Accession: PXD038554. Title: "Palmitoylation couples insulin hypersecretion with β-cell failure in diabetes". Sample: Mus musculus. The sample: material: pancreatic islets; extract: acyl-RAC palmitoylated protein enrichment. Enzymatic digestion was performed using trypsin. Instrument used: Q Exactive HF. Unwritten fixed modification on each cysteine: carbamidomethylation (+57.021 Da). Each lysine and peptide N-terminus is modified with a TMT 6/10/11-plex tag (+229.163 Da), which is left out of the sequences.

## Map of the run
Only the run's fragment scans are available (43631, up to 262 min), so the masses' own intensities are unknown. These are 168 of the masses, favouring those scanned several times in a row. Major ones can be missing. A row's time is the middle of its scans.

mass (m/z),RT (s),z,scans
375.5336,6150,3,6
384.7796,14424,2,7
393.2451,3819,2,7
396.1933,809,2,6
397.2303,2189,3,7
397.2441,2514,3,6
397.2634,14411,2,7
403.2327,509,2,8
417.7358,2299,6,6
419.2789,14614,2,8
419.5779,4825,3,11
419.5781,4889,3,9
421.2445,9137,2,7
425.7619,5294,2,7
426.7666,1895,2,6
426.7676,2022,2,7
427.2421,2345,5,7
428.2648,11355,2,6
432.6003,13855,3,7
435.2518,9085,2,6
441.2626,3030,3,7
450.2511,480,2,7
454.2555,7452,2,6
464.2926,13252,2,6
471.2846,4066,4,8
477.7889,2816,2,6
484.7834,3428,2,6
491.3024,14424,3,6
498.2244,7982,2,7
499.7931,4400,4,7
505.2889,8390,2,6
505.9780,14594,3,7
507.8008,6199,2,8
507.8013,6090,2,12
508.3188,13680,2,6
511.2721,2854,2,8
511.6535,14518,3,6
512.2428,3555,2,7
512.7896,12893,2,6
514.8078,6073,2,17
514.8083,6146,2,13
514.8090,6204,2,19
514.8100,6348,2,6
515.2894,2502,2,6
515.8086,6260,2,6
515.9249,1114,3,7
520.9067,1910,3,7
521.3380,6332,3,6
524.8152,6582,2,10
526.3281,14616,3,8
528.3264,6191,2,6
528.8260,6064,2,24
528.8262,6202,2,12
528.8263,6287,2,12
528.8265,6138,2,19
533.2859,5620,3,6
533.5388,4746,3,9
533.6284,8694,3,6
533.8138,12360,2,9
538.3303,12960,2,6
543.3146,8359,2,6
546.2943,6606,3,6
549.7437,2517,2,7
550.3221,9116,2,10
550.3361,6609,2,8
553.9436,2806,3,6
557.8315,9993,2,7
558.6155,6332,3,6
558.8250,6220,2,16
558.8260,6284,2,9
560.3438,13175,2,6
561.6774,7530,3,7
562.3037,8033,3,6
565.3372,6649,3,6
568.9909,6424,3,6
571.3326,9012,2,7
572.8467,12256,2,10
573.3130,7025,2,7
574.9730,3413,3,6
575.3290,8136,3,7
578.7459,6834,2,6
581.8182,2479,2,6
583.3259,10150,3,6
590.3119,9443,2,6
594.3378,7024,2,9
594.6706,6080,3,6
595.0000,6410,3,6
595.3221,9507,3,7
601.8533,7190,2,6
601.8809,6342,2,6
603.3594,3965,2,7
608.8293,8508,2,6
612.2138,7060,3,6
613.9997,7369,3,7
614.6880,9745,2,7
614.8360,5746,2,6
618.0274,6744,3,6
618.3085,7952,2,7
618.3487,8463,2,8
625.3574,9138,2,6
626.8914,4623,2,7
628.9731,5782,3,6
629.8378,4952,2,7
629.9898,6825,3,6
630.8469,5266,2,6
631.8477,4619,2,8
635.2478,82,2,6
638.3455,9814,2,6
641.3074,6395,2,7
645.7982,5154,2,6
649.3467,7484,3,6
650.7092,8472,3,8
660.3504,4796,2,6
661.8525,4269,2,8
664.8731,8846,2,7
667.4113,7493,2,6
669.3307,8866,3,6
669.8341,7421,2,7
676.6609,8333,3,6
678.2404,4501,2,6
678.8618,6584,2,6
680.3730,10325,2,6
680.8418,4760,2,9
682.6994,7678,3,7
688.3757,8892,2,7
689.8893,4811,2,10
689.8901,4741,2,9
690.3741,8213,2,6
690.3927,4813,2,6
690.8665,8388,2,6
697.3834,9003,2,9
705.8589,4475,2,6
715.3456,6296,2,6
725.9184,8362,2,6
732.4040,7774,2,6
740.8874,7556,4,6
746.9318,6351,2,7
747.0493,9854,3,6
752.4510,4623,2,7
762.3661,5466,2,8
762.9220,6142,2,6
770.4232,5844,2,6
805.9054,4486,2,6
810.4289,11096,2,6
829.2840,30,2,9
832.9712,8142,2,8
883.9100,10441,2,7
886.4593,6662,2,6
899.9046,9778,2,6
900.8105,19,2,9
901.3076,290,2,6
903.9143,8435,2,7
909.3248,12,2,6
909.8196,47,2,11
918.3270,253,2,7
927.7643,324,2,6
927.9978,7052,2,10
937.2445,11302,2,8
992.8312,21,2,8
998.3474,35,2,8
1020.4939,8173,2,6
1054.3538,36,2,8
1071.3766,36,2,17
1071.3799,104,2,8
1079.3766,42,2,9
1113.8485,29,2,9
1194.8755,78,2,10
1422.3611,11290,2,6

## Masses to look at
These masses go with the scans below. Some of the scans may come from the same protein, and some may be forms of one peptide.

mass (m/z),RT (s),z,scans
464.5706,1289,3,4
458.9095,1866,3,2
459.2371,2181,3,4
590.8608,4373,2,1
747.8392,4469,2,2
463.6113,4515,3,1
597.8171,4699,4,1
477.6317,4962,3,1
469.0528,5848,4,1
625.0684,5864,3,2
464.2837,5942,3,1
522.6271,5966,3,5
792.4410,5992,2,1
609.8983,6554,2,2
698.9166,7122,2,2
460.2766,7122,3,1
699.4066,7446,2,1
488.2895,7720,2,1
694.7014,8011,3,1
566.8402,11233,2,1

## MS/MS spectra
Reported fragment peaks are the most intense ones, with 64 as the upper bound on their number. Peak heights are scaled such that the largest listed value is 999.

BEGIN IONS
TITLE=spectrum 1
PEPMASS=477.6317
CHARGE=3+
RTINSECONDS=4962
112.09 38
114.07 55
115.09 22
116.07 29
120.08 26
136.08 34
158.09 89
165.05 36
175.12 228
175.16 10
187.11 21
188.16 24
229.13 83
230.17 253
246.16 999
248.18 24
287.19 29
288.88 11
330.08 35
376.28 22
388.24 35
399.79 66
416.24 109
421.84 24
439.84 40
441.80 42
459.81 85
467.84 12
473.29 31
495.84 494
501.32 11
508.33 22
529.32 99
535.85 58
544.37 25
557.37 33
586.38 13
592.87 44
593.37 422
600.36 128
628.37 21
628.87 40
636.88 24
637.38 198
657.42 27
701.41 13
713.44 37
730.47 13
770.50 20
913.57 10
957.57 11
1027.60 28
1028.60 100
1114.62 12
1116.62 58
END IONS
Fragment matches:
mz,ion
175.12,y1 +R
246.16,y2 +A
508.33,y7(2+)
287.19,b1 +G
416.24,b2 +E
529.32,b3 +L
600.36,b4 +A
713.44,b5 +L
535.85,b6(2+) +K
593.37,b7(2+) +D
158.09,y1-NH3
229.13,y2-NH3
701.41,y4-NH3
388.24,a2
501.32,a3
473.29,internal KD
586.38,internal LKD
657.42,internal ALKD
112.09,imm. R-NH3
230.17,tag ion
What it could be: {"GELALKDAR": "very strong, 99%"}

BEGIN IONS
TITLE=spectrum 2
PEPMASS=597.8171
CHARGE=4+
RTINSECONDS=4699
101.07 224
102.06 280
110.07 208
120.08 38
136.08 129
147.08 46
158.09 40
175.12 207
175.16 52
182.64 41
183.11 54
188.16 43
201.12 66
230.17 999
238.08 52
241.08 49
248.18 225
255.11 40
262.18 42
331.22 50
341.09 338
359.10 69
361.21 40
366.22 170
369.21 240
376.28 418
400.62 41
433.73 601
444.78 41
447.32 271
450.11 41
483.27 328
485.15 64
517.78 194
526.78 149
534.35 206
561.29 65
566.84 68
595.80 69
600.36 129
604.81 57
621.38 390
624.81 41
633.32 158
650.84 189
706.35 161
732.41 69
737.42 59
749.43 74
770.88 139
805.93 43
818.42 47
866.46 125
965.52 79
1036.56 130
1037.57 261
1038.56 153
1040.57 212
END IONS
Fragment matches:
mz,ion
376.28,y1 +K
447.32,y2 +A
534.35,y3 +S
621.38,y4 +S
749.43,y5 +Q
600.36,b3 +QIE
737.42,b4 +H
369.21,b4(2+)
866.46,b5 +E
433.73,b5(2+)
965.52,b6 +V
483.27,b6(2+)
526.78,b7(2+) +S
706.35,b11(2+)
770.88,b12(2+) +E
732.41,y5-NH3
366.22,y5-H2O(2+)
517.78,b7-H2O(2+)
561.29,b8-H2O(2+)
604.81,b9-H2O(2+)
633.32,b10-H2O(2+)
101.07,imm. Q
102.06,imm. E
110.07,imm. H
230.17,tag ion
What it could be: {"QIEHEVSSSGQEVQSSAK": "very strong, 99%"}

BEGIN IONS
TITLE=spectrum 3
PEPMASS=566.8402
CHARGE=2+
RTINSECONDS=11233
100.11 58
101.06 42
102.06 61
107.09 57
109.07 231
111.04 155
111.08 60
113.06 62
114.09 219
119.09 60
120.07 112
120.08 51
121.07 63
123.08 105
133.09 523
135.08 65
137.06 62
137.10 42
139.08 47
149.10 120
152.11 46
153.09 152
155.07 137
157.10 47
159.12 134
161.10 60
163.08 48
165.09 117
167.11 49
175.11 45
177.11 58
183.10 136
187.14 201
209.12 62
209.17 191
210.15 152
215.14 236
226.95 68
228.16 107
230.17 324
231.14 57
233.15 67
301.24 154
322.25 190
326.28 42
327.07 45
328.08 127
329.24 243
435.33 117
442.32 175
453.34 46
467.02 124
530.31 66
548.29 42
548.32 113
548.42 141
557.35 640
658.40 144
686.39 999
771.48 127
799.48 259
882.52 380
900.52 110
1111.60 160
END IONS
Fragment matches:
mz,ion
120.07,y1 +T
233.15,y2 +L
329.24,b1 +V
442.32,b2 +L
557.35,b3 +D
686.39,b4 +E
799.48,b5 +L
900.52,b6 +T
102.06,y1-H2O
215.14,y2-H2O
882.52,b6-H2O
301.24,a1
658.40,a4
771.48,a5
230.17,tag ion
What it could be: {"VLDELTLT": "very strong, 99%"}

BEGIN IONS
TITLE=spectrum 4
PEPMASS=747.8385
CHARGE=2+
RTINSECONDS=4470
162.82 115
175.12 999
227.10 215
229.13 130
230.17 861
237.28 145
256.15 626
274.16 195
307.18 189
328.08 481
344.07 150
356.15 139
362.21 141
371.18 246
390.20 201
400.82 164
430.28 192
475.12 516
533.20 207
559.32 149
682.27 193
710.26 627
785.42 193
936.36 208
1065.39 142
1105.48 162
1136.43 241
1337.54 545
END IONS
Fragment matches:
mz,ion
175.12,y1 +R
430.28,y4 +ALA
559.32,y5 +E
785.42,y7 +PE
1105.48,y9 +CC
390.20,b1 +C
710.26,b3 +CC
936.36,b5 +PE
1065.39,b6 +E
1136.43,b7 +A
229.13,y2-NH3
362.21,a1
682.27,a3
227.10,internal PE
356.15,internal PEE
230.17,tag ion
What it could be: {"CCCPEEALAR": "very strong, 99%"}
Source protein: Immunoglobulin-like domain-containing receptor 1 (Ildr1, Q8CBR1)

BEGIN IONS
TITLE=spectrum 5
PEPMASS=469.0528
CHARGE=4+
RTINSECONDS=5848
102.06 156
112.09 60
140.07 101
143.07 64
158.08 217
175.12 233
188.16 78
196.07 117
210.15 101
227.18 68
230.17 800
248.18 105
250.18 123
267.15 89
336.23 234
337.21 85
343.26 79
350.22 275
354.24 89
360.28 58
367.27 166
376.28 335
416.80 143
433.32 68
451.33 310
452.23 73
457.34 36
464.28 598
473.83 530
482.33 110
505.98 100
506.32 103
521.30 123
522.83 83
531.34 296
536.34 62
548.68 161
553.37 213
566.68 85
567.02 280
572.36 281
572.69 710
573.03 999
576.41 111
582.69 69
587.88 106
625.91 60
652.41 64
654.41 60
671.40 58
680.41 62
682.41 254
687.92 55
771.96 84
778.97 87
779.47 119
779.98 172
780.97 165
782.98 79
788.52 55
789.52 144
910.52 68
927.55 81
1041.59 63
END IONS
Fragment matches:
mz,ion
376.28,y1 +K
367.27,y2(2+) +K
416.80,y3(2+) +V
473.83,y4(2+) +N
531.34,y5(2+) +D
587.88,y6(2+) +I
652.41,y7(2+) +E
687.92,y8(2+) +A
343.26,b1 +L
250.18,b2(2+) +R
350.22,b4(2+) +AE
927.55,b6 +ID
464.28,b6(2+)
1041.59,b7 +N
521.30,b7(2+)
522.83,y5-NH3(2+)
482.33,b2-NH3
553.37,b3-NH3
682.41,b4-NH3
910.52,b6-NH3
102.06,imm. E
112.09,imm. R-NH3
230.17,tag ion
What it could be: {"LRAEIDNVKK": "very strong, 99%"}

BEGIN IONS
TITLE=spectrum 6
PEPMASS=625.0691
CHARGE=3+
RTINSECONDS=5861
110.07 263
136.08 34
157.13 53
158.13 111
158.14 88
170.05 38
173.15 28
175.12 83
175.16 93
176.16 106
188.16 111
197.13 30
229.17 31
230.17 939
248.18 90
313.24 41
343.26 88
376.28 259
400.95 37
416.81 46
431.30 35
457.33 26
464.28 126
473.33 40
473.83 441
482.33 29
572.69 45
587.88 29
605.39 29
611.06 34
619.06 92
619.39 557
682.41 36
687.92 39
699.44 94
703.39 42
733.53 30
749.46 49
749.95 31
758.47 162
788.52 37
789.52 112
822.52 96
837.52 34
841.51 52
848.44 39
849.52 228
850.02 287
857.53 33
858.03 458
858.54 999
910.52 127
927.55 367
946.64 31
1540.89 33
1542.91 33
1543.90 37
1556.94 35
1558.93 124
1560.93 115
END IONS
The same neutral mass as scan 5, at another charge and at about the same time. Shared peaks include that scan's b1, b6, b6(2+), y1, y3(2+), y4(2+), y6(2+) and y8(2+).
Fragment matches:
mz,ion
376.28,y1 +K
733.53,y2 +K
416.81,y3(2+) +V
946.64,y4 +N
473.83,y4(2+)
587.88,y6(2+) +ID
687.92,y8(2+) +AE
343.26,b1 +L
699.44,b4 +RAE
927.55,b6 +ID
464.28,b6(2+)
749.46,b9(2+) +NVK
482.33,b2-NH3
682.41,b4-NH3
910.52,b6-NH3
619.06,p-H2O(3+)
619.39,p-NH3(3+)
230.17,tag ion
What it could be: {"LRAEIDNVKK": "very strong, 99%"}

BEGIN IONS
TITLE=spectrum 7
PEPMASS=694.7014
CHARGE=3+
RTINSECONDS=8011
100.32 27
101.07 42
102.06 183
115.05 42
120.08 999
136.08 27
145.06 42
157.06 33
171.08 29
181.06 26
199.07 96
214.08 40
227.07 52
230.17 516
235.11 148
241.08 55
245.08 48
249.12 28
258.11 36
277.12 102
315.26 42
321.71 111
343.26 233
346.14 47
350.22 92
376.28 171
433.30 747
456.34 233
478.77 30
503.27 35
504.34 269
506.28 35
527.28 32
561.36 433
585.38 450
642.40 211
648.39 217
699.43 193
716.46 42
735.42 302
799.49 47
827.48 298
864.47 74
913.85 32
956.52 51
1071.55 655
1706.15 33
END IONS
Fragment matches:
mz,ion
376.28,y1 +K
433.30,y2 +G
504.34,y3 +A
561.36,y4 +G
648.39,y5 +S
735.42,y6 +S
864.47,y7 +E
343.26,b1 +L
456.34,b2 +L
585.38,b3 +E
642.40,b4 +G
699.43,b5 +G
827.48,b6 +Q
956.52,b7 +E
1071.55,b8 +D
315.26,a1
799.49,a6
115.05,internal GG
145.06,internal SG
227.07,internal ED-H2O
245.08,internal ED
249.12,internal FE-CO
258.11,internal QE
277.12,internal FE
101.07,imm. Q
102.06,imm. E
120.08,imm. F
230.17,tag ion
What it could be: {"LLEGGQEDFESSGAGK": "very strong, 99%"}

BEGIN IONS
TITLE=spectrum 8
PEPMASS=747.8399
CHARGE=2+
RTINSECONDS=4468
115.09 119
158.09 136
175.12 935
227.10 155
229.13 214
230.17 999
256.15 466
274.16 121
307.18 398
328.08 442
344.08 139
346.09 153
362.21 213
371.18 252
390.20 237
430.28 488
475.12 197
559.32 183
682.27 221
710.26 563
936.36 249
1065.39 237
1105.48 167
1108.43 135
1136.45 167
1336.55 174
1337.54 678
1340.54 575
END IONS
The same precursor as scan 4 and at about the same time. Shared peaks include that scan's b3, b5, b6, b7, y1, y4, y5 and y9.
Fragment matches:
mz,ion
175.12,y1 +R
430.28,y4 +ALA
559.32,y5 +E
1105.48,y9
390.20,b1 +C
710.26,b3 +CC
936.36,b5 +PE
1065.39,b6 +E
1136.45,b7 +A
158.09,y1-NH3
229.13,y2-NH3
362.21,a1
682.27,a3
227.10,internal PE
230.17,tag ion
What it could be: {"CCCPEEALAR": "very strong, 99%"}
Source protein: Immunoglobulin-like domain-containing receptor 1 (Ildr1, Q8CBR1)

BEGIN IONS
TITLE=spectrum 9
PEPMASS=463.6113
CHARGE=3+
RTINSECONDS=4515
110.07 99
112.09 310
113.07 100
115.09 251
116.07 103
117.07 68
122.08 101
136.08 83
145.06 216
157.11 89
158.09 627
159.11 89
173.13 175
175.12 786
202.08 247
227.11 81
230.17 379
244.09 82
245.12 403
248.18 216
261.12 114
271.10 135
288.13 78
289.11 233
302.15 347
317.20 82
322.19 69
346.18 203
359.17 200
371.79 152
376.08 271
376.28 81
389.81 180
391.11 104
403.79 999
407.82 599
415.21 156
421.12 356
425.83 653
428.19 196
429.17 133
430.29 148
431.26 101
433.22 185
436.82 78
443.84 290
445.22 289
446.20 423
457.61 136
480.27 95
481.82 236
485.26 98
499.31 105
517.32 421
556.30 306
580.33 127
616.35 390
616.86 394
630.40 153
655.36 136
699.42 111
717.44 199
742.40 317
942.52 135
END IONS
Fragment matches:
mz,ion
175.12,y1 +R
346.18,y4 +GGG
480.27,y10(2+)
317.20,b1 +S
430.29,b2 +I
517.32,b3 +S
630.40,b4 +I
717.44,b5 +S
157.11,y1-H2O
158.09,y1-NH3
485.26,y5-NH3
556.30,y6-NH3
655.36,y7-NH3
742.40,y8-NH3
942.52,y10-NH3
499.31,b3-H2O
699.42,b5-H2O
457.61,p-H2O(3+)
112.09,imm. R-NH3
230.17,tag ion
What it could be: {"SISISVARGGGR": "very strong, 99%"}

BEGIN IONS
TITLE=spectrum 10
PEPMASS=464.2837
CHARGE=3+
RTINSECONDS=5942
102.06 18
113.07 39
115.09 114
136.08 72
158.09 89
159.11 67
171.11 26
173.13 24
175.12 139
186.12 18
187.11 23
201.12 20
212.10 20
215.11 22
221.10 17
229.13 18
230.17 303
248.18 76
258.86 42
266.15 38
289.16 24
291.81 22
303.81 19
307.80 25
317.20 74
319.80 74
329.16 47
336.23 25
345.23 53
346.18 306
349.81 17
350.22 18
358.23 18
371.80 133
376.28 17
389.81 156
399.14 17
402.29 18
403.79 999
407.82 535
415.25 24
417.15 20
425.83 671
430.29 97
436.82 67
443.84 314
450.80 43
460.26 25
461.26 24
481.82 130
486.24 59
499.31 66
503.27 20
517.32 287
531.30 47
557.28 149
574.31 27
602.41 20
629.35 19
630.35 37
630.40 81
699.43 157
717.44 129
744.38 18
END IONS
Fragment matches:
mz,ion
175.12,y1 +R
289.16,y3 +GG
346.18,y4 +G
317.20,b1 +S
430.29,b2 +I
517.32,b3 +S
630.40,b4 +I
717.44,b5 +S
158.09,y1-NH3
215.11,y2-NH3
329.16,y4-NH3
499.31,b3-H2O
699.43,b5-H2O
402.29,a2
602.41,a4
230.17,tag ion
What it could be: {"SISISVARGGGR at M+2": "very strong, 99%"}

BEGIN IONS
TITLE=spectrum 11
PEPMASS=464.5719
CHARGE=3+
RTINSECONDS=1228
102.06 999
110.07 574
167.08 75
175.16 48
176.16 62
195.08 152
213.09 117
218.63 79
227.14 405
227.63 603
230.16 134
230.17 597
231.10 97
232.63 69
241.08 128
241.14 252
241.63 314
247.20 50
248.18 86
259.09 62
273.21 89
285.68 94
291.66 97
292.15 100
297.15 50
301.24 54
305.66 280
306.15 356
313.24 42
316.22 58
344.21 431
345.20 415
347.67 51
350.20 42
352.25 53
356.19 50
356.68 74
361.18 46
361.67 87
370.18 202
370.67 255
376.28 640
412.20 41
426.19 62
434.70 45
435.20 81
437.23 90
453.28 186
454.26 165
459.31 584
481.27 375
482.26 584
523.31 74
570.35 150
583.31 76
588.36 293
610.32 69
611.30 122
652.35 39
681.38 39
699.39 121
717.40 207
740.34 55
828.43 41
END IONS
Fragment matches:
mz,ion
376.28,y1 +K
523.31,y2 +M[Oxidation]
652.35,y3 +E
345.20,b1 +N[Deamidated]
482.26,b2 +H
241.63,b2(2+)
611.30,b3 +E
306.15,b3(2+)
740.34,b4 +E
370.67,b4(2+)
435.20,b5(2+) +E
459.31,y2-CH4SO
588.36,y3-CH4SO
717.40,y4-CH4SO
232.63,b2-H2O(2+)
297.15,b3-H2O(2+)
361.67,b4-H2O(2+)
426.19,b5-H2O(2+)
454.26,a2
583.31,a3
102.06,imm. E
110.07,imm. H
230.17,tag ion
What it could be: {"N[Deamidated]HEEEM[Oxidation]K": "strong, 95%"}

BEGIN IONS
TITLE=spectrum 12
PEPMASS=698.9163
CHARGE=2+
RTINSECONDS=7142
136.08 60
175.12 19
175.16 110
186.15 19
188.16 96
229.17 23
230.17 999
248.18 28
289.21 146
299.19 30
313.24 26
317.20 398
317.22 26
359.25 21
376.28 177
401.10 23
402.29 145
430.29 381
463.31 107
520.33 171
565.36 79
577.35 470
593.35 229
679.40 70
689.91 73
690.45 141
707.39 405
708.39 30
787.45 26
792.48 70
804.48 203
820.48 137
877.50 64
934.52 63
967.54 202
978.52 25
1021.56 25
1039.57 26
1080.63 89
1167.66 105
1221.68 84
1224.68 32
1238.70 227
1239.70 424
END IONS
Fragment matches:
mz,ion
376.28,y1 +K
463.31,y2 +S
520.33,y3 +G
577.35,y4 +G
804.48,y6 +NL
967.54,y7 +Y
1080.63,y8 +L
317.20,b1 +S
430.29,b2 +L
593.35,b3 +Y
707.39,b4 +N
820.48,b5 +L
877.50,b6 +G
934.52,b7 +G
1021.56,b8 +S
359.25,y1-NH3
787.45,y6-NH3
289.21,a1
402.29,a2
565.36,a3
679.40,a4
792.48,a5
689.91,p-H2O(2+)
136.08,imm. Y
230.17,tag ion
What it could be: {"SLYNLGGSK": "very strong, 99%"}

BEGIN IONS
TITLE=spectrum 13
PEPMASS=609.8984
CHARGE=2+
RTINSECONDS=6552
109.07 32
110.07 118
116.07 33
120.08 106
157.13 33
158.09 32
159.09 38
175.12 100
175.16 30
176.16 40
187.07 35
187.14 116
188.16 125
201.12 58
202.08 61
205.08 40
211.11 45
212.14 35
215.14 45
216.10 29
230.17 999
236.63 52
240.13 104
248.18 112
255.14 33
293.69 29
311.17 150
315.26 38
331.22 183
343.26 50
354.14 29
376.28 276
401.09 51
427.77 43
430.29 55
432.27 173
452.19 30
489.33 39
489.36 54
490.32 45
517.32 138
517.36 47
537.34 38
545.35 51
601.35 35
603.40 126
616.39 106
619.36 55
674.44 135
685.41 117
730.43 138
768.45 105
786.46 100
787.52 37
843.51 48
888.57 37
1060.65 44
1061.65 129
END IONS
Fragment matches:
mz,ion
376.28,y1 +K
489.36,y2 +L
603.40,y3 +N
674.44,y4 +A
787.52,y5 +I
888.57,y6 +T
331.22,b1 +T
432.27,b2 +T
545.35,b3 +I
616.39,b4 +A
730.43,b5 +N
843.51,b6 +L
517.36,a3
230.17,tag ion
What it could be: {"TTIANLK": "very strong, 99%"}
Source protein: Mechanosensitive cation channel TMEM63B (Tmem63b, Q3TWI9)

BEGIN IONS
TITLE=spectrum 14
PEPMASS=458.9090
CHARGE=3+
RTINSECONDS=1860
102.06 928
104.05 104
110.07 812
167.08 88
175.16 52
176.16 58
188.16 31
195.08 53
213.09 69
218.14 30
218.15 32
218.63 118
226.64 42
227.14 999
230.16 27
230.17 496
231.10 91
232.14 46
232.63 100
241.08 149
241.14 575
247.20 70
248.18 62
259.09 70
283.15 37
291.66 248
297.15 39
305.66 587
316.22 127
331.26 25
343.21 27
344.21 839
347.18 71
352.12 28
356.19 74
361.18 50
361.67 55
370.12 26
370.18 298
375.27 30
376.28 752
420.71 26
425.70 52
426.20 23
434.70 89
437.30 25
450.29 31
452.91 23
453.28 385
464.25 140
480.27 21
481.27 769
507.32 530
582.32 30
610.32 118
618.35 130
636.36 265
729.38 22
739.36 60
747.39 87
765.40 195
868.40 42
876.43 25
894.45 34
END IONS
Fragment matches:
mz,ion
376.28,y1 +K
507.32,y2 +M
636.36,y3 +E
765.40,y4 +E
894.45,y5 +E
344.21,b1 +N
481.27,b2 +H
241.14,b2(2+)
610.32,b3 +E
305.66,b3(2+)
739.36,b4 +E
370.18,b4(2+)
868.40,b5 +E
434.70,b5(2+)
618.35,y3-H2O
747.39,y4-H2O
876.43,y5-H2O
464.25,b2-NH3
232.14,b2-H2O(2+)
232.63,b2-NH3(2+)
297.15,b3-NH3(2+)
361.18,b4-H2O(2+)
361.67,b4-NH3(2+)
425.70,b5-H2O(2+)
426.20,b5-NH3(2+)
316.22,a1
453.28,a2
582.32,a3
452.91,p-H2O(3+)
231.10,internal EE-CO
241.08,internal EE-H2O
259.09,internal EE
102.06,imm. E
104.05,imm. M
110.07,imm. H
230.17,tag ion
What it could be: {"NHEEEMK": "very strong, 99%"}

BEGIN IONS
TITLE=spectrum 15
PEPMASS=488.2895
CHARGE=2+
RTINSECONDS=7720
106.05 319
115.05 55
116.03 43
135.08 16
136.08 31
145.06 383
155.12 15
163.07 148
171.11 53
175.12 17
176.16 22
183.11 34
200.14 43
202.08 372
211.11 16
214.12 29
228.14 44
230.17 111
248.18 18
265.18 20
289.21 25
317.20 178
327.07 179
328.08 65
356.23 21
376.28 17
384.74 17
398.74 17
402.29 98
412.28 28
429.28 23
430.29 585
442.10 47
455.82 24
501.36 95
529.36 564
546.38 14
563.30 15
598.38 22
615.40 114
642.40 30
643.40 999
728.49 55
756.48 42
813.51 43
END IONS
Fragment matches:
mz,ion
106.05,y1 +S
163.07,y2 +G
317.20,b1 +S
430.29,b2 +L
529.36,b3 +V
643.40,b4 +N
756.48,b5 +L
813.51,b6 +G
145.06,y2-H2O
202.08,y3-H2O
412.28,b2-H2O
289.21,a1
402.29,a2
501.36,a3
615.40,a4
728.49,a5
115.05,internal GG
171.11,internal LG
200.14,internal NL-CO
214.12,internal VN
228.14,internal NL
230.17,tag ion
What it could be: {"SLVNLGGS": "very strong, 99%"}

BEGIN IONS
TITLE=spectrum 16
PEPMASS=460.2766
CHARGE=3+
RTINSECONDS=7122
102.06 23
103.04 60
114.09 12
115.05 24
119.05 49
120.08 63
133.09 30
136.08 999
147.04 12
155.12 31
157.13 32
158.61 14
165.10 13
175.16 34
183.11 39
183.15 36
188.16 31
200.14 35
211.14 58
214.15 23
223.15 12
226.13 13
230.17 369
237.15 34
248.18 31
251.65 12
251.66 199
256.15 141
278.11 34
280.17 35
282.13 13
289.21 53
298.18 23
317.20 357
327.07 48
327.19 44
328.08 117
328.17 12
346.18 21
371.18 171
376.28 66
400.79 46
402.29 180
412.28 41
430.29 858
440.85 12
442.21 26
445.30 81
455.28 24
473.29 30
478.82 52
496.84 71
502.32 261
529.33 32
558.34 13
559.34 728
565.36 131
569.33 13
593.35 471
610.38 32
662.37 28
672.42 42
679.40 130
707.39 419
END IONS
Compared with scan 12, the neutral mass is about 18.01 Da lighter. Shared peaks include that scan's b1, b2, b3, b4 and y1. Shifted by that mass: scan 12's y2 to 445.30, y3 to 502.32, y4 to 559.34.
Fragment matches:
mz,ion
376.28,y1 +K
445.30,y2 +S[Dehydrated]
223.15,y2(2+)
502.32,y3 +G
251.66,y3(2+)
559.34,y4 +G
672.42,y5 +L
317.20,b1 +S
430.29,b2 +L
593.35,b3 +Y
707.39,b4 +N
214.15,y2-H2O(2+)
412.28,b2-H2O
289.21,a1
402.29,a2
565.36,a3
679.40,a4
115.05,internal GG
278.11,internal YN
136.08,imm. Y
230.17,tag ion
What it could be: {"SLYNLGGS[Dehydrated]K": "strong, 90%"}

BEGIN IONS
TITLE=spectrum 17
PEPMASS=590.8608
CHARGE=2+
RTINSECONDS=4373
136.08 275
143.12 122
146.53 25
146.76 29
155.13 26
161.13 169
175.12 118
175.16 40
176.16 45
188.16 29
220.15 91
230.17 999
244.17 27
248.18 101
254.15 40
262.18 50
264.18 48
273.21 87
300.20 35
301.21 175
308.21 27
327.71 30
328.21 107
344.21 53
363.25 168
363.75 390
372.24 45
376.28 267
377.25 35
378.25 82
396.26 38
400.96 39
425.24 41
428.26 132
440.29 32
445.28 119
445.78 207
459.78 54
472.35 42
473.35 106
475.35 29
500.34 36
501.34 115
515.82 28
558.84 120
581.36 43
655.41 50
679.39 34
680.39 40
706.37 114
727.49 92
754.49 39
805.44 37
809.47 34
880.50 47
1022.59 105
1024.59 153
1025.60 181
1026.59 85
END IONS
Fragment matches:
mz,ion
376.28,y1 +K
475.35,y2 +V
809.47,y5 +GYN
880.50,y6 +A
301.21,b1 +A
372.24,b2 +A
706.37,b5 +GYN
805.44,b6 +V
273.21,a1
136.08,imm. Y
230.17,tag ion
What it could be: {"AAGYNVK": "strong, 85%"}
Source protein: Phospholipid hydroperoxide glutathione peroxidase GPX4 (Gpx4, O70325) (or a close relative)

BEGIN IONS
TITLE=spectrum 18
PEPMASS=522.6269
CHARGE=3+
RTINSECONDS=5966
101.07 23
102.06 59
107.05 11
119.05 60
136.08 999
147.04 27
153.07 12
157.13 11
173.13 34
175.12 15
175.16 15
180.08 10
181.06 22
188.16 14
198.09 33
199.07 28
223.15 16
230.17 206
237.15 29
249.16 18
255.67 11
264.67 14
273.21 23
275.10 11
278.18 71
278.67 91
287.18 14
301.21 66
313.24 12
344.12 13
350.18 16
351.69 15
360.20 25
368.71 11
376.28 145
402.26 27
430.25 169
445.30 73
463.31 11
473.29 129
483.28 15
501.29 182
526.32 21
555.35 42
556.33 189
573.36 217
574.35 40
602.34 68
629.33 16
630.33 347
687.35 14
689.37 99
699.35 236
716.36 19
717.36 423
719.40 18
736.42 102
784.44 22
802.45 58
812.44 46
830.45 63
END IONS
Fragment matches:
mz,ion
376.28,y1 +K
445.30,y2 +S[Dehydrated]
223.15,y2(2+)
573.36,y3 +Q
287.18,y3(2+)
736.42,y4 +Y
368.71,y4(2+)
301.21,b1 +A
430.25,b2 +E
501.29,b3 +A
630.33,b4 +E
717.36,b5 +S
830.45,b6 +L
555.35,y3-H2O
556.33,y3-NH3
278.18,y3-H2O(2+)
278.67,y3-NH3(2+)
719.40,y4-NH3
360.20,y4-NH3(2+)
483.28,b3-H2O
699.35,b5-H2O
812.44,b6-H2O
273.21,a1
402.26,a2
473.29,a3
602.34,a4
689.37,a5
802.45,a6
180.08,internal QS[Dehydrated]-H2O
198.09,internal QS[Dehydrated]
101.07,imm. Q
102.06,imm. E
136.08,imm. Y
230.17,tag ion
What it could be: {"AEAESLYQS[Dehydrated]K": "strong, 90%"}

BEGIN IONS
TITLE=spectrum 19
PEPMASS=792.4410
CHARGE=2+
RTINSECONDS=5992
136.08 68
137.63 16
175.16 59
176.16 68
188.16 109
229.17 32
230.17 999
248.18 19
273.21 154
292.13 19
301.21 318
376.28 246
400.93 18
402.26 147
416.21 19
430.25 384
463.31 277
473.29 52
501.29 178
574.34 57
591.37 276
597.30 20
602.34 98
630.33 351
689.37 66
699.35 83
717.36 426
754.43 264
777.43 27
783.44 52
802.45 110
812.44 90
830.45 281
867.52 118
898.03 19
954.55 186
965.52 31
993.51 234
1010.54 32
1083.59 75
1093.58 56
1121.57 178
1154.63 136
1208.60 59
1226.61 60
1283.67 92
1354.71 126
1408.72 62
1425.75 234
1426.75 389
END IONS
Relative to scan 18, this peptide measures about 18.01 Da heavier. The peaks in common include scan 18's b1, b2, b3, b4, b5, b6 and y1. Shifted by that mass: that scan's y2 to 463.31, y3 to 591.37, y4 to 754.43.
Fragment matches:
mz,ion
376.28,y1 +K
463.31,y2 +S
591.37,y3 +Q
754.43,y4 +Y
867.52,y5 +L
954.55,y6 +S
1083.59,y7 +E
1154.63,y8 +A
1283.67,y9 +E
301.21,b1 +A
430.25,b2 +E
501.29,b3 +A
630.33,b4 +E
717.36,b5 +S
830.45,b6 +L
993.51,b7 +Y
1121.57,b8 +Q
1208.60,b9 +S
574.34,y3-NH3
699.35,b5-H2O
812.44,b6-H2O
273.21,a1
402.26,a2
473.29,a3
602.34,a4
689.37,a5
802.45,a6
965.52,a7
1093.58,a8
783.44,p-H2O(2+)
292.13,internal YQ
136.08,imm. Y
230.17,tag ion
What it could be: {"AEAESLYQSK": "very strong, 99%"}

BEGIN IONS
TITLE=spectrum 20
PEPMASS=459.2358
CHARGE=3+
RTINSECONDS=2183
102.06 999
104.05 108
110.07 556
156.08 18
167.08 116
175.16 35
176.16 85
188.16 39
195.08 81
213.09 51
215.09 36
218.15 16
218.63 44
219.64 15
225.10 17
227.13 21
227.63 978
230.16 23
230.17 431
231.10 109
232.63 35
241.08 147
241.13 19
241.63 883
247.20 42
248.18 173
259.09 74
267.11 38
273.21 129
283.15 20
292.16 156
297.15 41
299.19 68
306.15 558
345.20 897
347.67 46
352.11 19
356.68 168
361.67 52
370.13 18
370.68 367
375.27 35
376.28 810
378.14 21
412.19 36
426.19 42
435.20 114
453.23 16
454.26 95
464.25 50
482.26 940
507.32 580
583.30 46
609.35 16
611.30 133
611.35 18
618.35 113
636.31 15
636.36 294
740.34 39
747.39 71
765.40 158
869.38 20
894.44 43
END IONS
Against scan 14, this peptide measures about 0.98 Da heavier. Recurring here: that scan's y1, y2, y3, y4 and y5. Moved by the same mass, divided by the ion's charge: that scan's b1 to 345.20, b2 to 482.26, b2(2+) to 241.63, b3 to 611.30, b3(2+) to 306.15.
Fragment matches:
mz,ion
376.28,y1 +K
507.32,y2 +M
636.36,y3 +E
765.40,y4 +E
894.44,y5 +E
345.20,b1 +N[Deamidated]
482.26,b2 +H
241.63,b2(2+)
611.30,b3 +E
306.15,b3(2+)
740.34,b4 +E
370.68,b4(2+)
869.38,b5 +E
435.20,b5(2+)
618.35,y3-H2O
747.39,y4-H2O
464.25,b2-H2O
232.63,b2-H2O(2+)
297.15,b3-H2O(2+)
361.67,b4-H2O(2+)
426.19,b5-H2O(2+)
454.26,a2
583.30,a3
453.23,p-H2O(3+)
231.10,internal EE-CO
241.08,internal EE-H2O
259.09,internal EE
267.11,internal HE
102.06,imm. E
104.05,imm. M
110.07,imm. H
230.17,tag ion
What it could be: {"N[Deamidated]HEEEMK": "very strong, 99%"}

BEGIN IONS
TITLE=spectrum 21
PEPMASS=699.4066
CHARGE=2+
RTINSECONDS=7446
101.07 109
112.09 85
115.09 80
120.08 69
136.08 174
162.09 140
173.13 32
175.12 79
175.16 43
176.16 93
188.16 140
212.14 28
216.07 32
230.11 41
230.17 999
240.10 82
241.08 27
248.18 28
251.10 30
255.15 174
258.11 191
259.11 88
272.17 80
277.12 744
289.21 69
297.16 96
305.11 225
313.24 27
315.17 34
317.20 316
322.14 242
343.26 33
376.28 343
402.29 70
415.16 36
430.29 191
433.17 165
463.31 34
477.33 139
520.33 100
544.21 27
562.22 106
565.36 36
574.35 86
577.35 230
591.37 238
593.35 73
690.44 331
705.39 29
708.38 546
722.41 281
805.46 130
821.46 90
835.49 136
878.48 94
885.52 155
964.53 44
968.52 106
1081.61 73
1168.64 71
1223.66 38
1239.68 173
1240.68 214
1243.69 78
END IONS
Compared with scan 12, the neutral mass is about 0.98 Da heavier. Shared peaks include scan 12's b1, b2, b3, y1, y2, y3 and y4. Shifted by that mass: scan 12's b4 to 708.38, b5 to 821.46, b6 to 878.48, y6 to 805.46, y7 to 968.52.
Fragment matches:
mz,ion
376.28,y1 +K
463.31,y2 +S
520.33,y3 +G
577.35,y4 +G
690.44,y5 +L
805.46,y6 +N[Deamidated]
968.52,y7 +Y
1081.61,y8 +L
317.20,b1 +S
430.29,b2 +L
593.35,b3 +Y
708.38,b4 +N[Deamidated]
821.46,b5 +L
878.48,b6 +G
289.21,a1
402.29,a2
565.36,a3
315.17,internal LGGS
136.08,imm. Y
230.17,tag ion
What it could be: {"SLYN[Deamidated]LGGSK": "very strong, 99%"}

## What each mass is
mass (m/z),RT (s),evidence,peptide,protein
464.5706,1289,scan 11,N[Deamidated]HEEEM[Oxidation]K,-
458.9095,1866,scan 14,NHEEEMK,-
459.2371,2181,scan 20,N[Deamidated]HEEEMK,-
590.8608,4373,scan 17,AAGYNVK,Gpx4 (or a close relative)
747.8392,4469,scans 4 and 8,CCCPEEALAR,Ildr1
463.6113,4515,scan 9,SISISVARGGGR,-
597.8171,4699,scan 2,QIEHEVSSSGQEVQSSAK,-
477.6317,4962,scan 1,GELALKDAR,-
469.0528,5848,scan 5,LRAEIDNVKK,-
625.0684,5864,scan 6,LRAEIDNVKK,-
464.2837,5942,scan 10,SISISVARGGGR at M+2,-
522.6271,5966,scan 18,AEAESLYQS[Dehydrated]K,-
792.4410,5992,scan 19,AEAESLYQSK,-
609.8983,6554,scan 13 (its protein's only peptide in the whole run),TTIANLK,Tmem63b (rests on one peptide)
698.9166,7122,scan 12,SLYNLGGSK,-
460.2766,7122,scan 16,SLYNLGGS[Dehydrated]K,-
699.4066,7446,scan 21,SLYN[Deamidated]LGGSK,-
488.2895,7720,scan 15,SLVNLGGS,-
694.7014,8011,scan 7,LLEGGQEDFESSGAGK,-
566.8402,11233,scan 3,VLDELTLT,-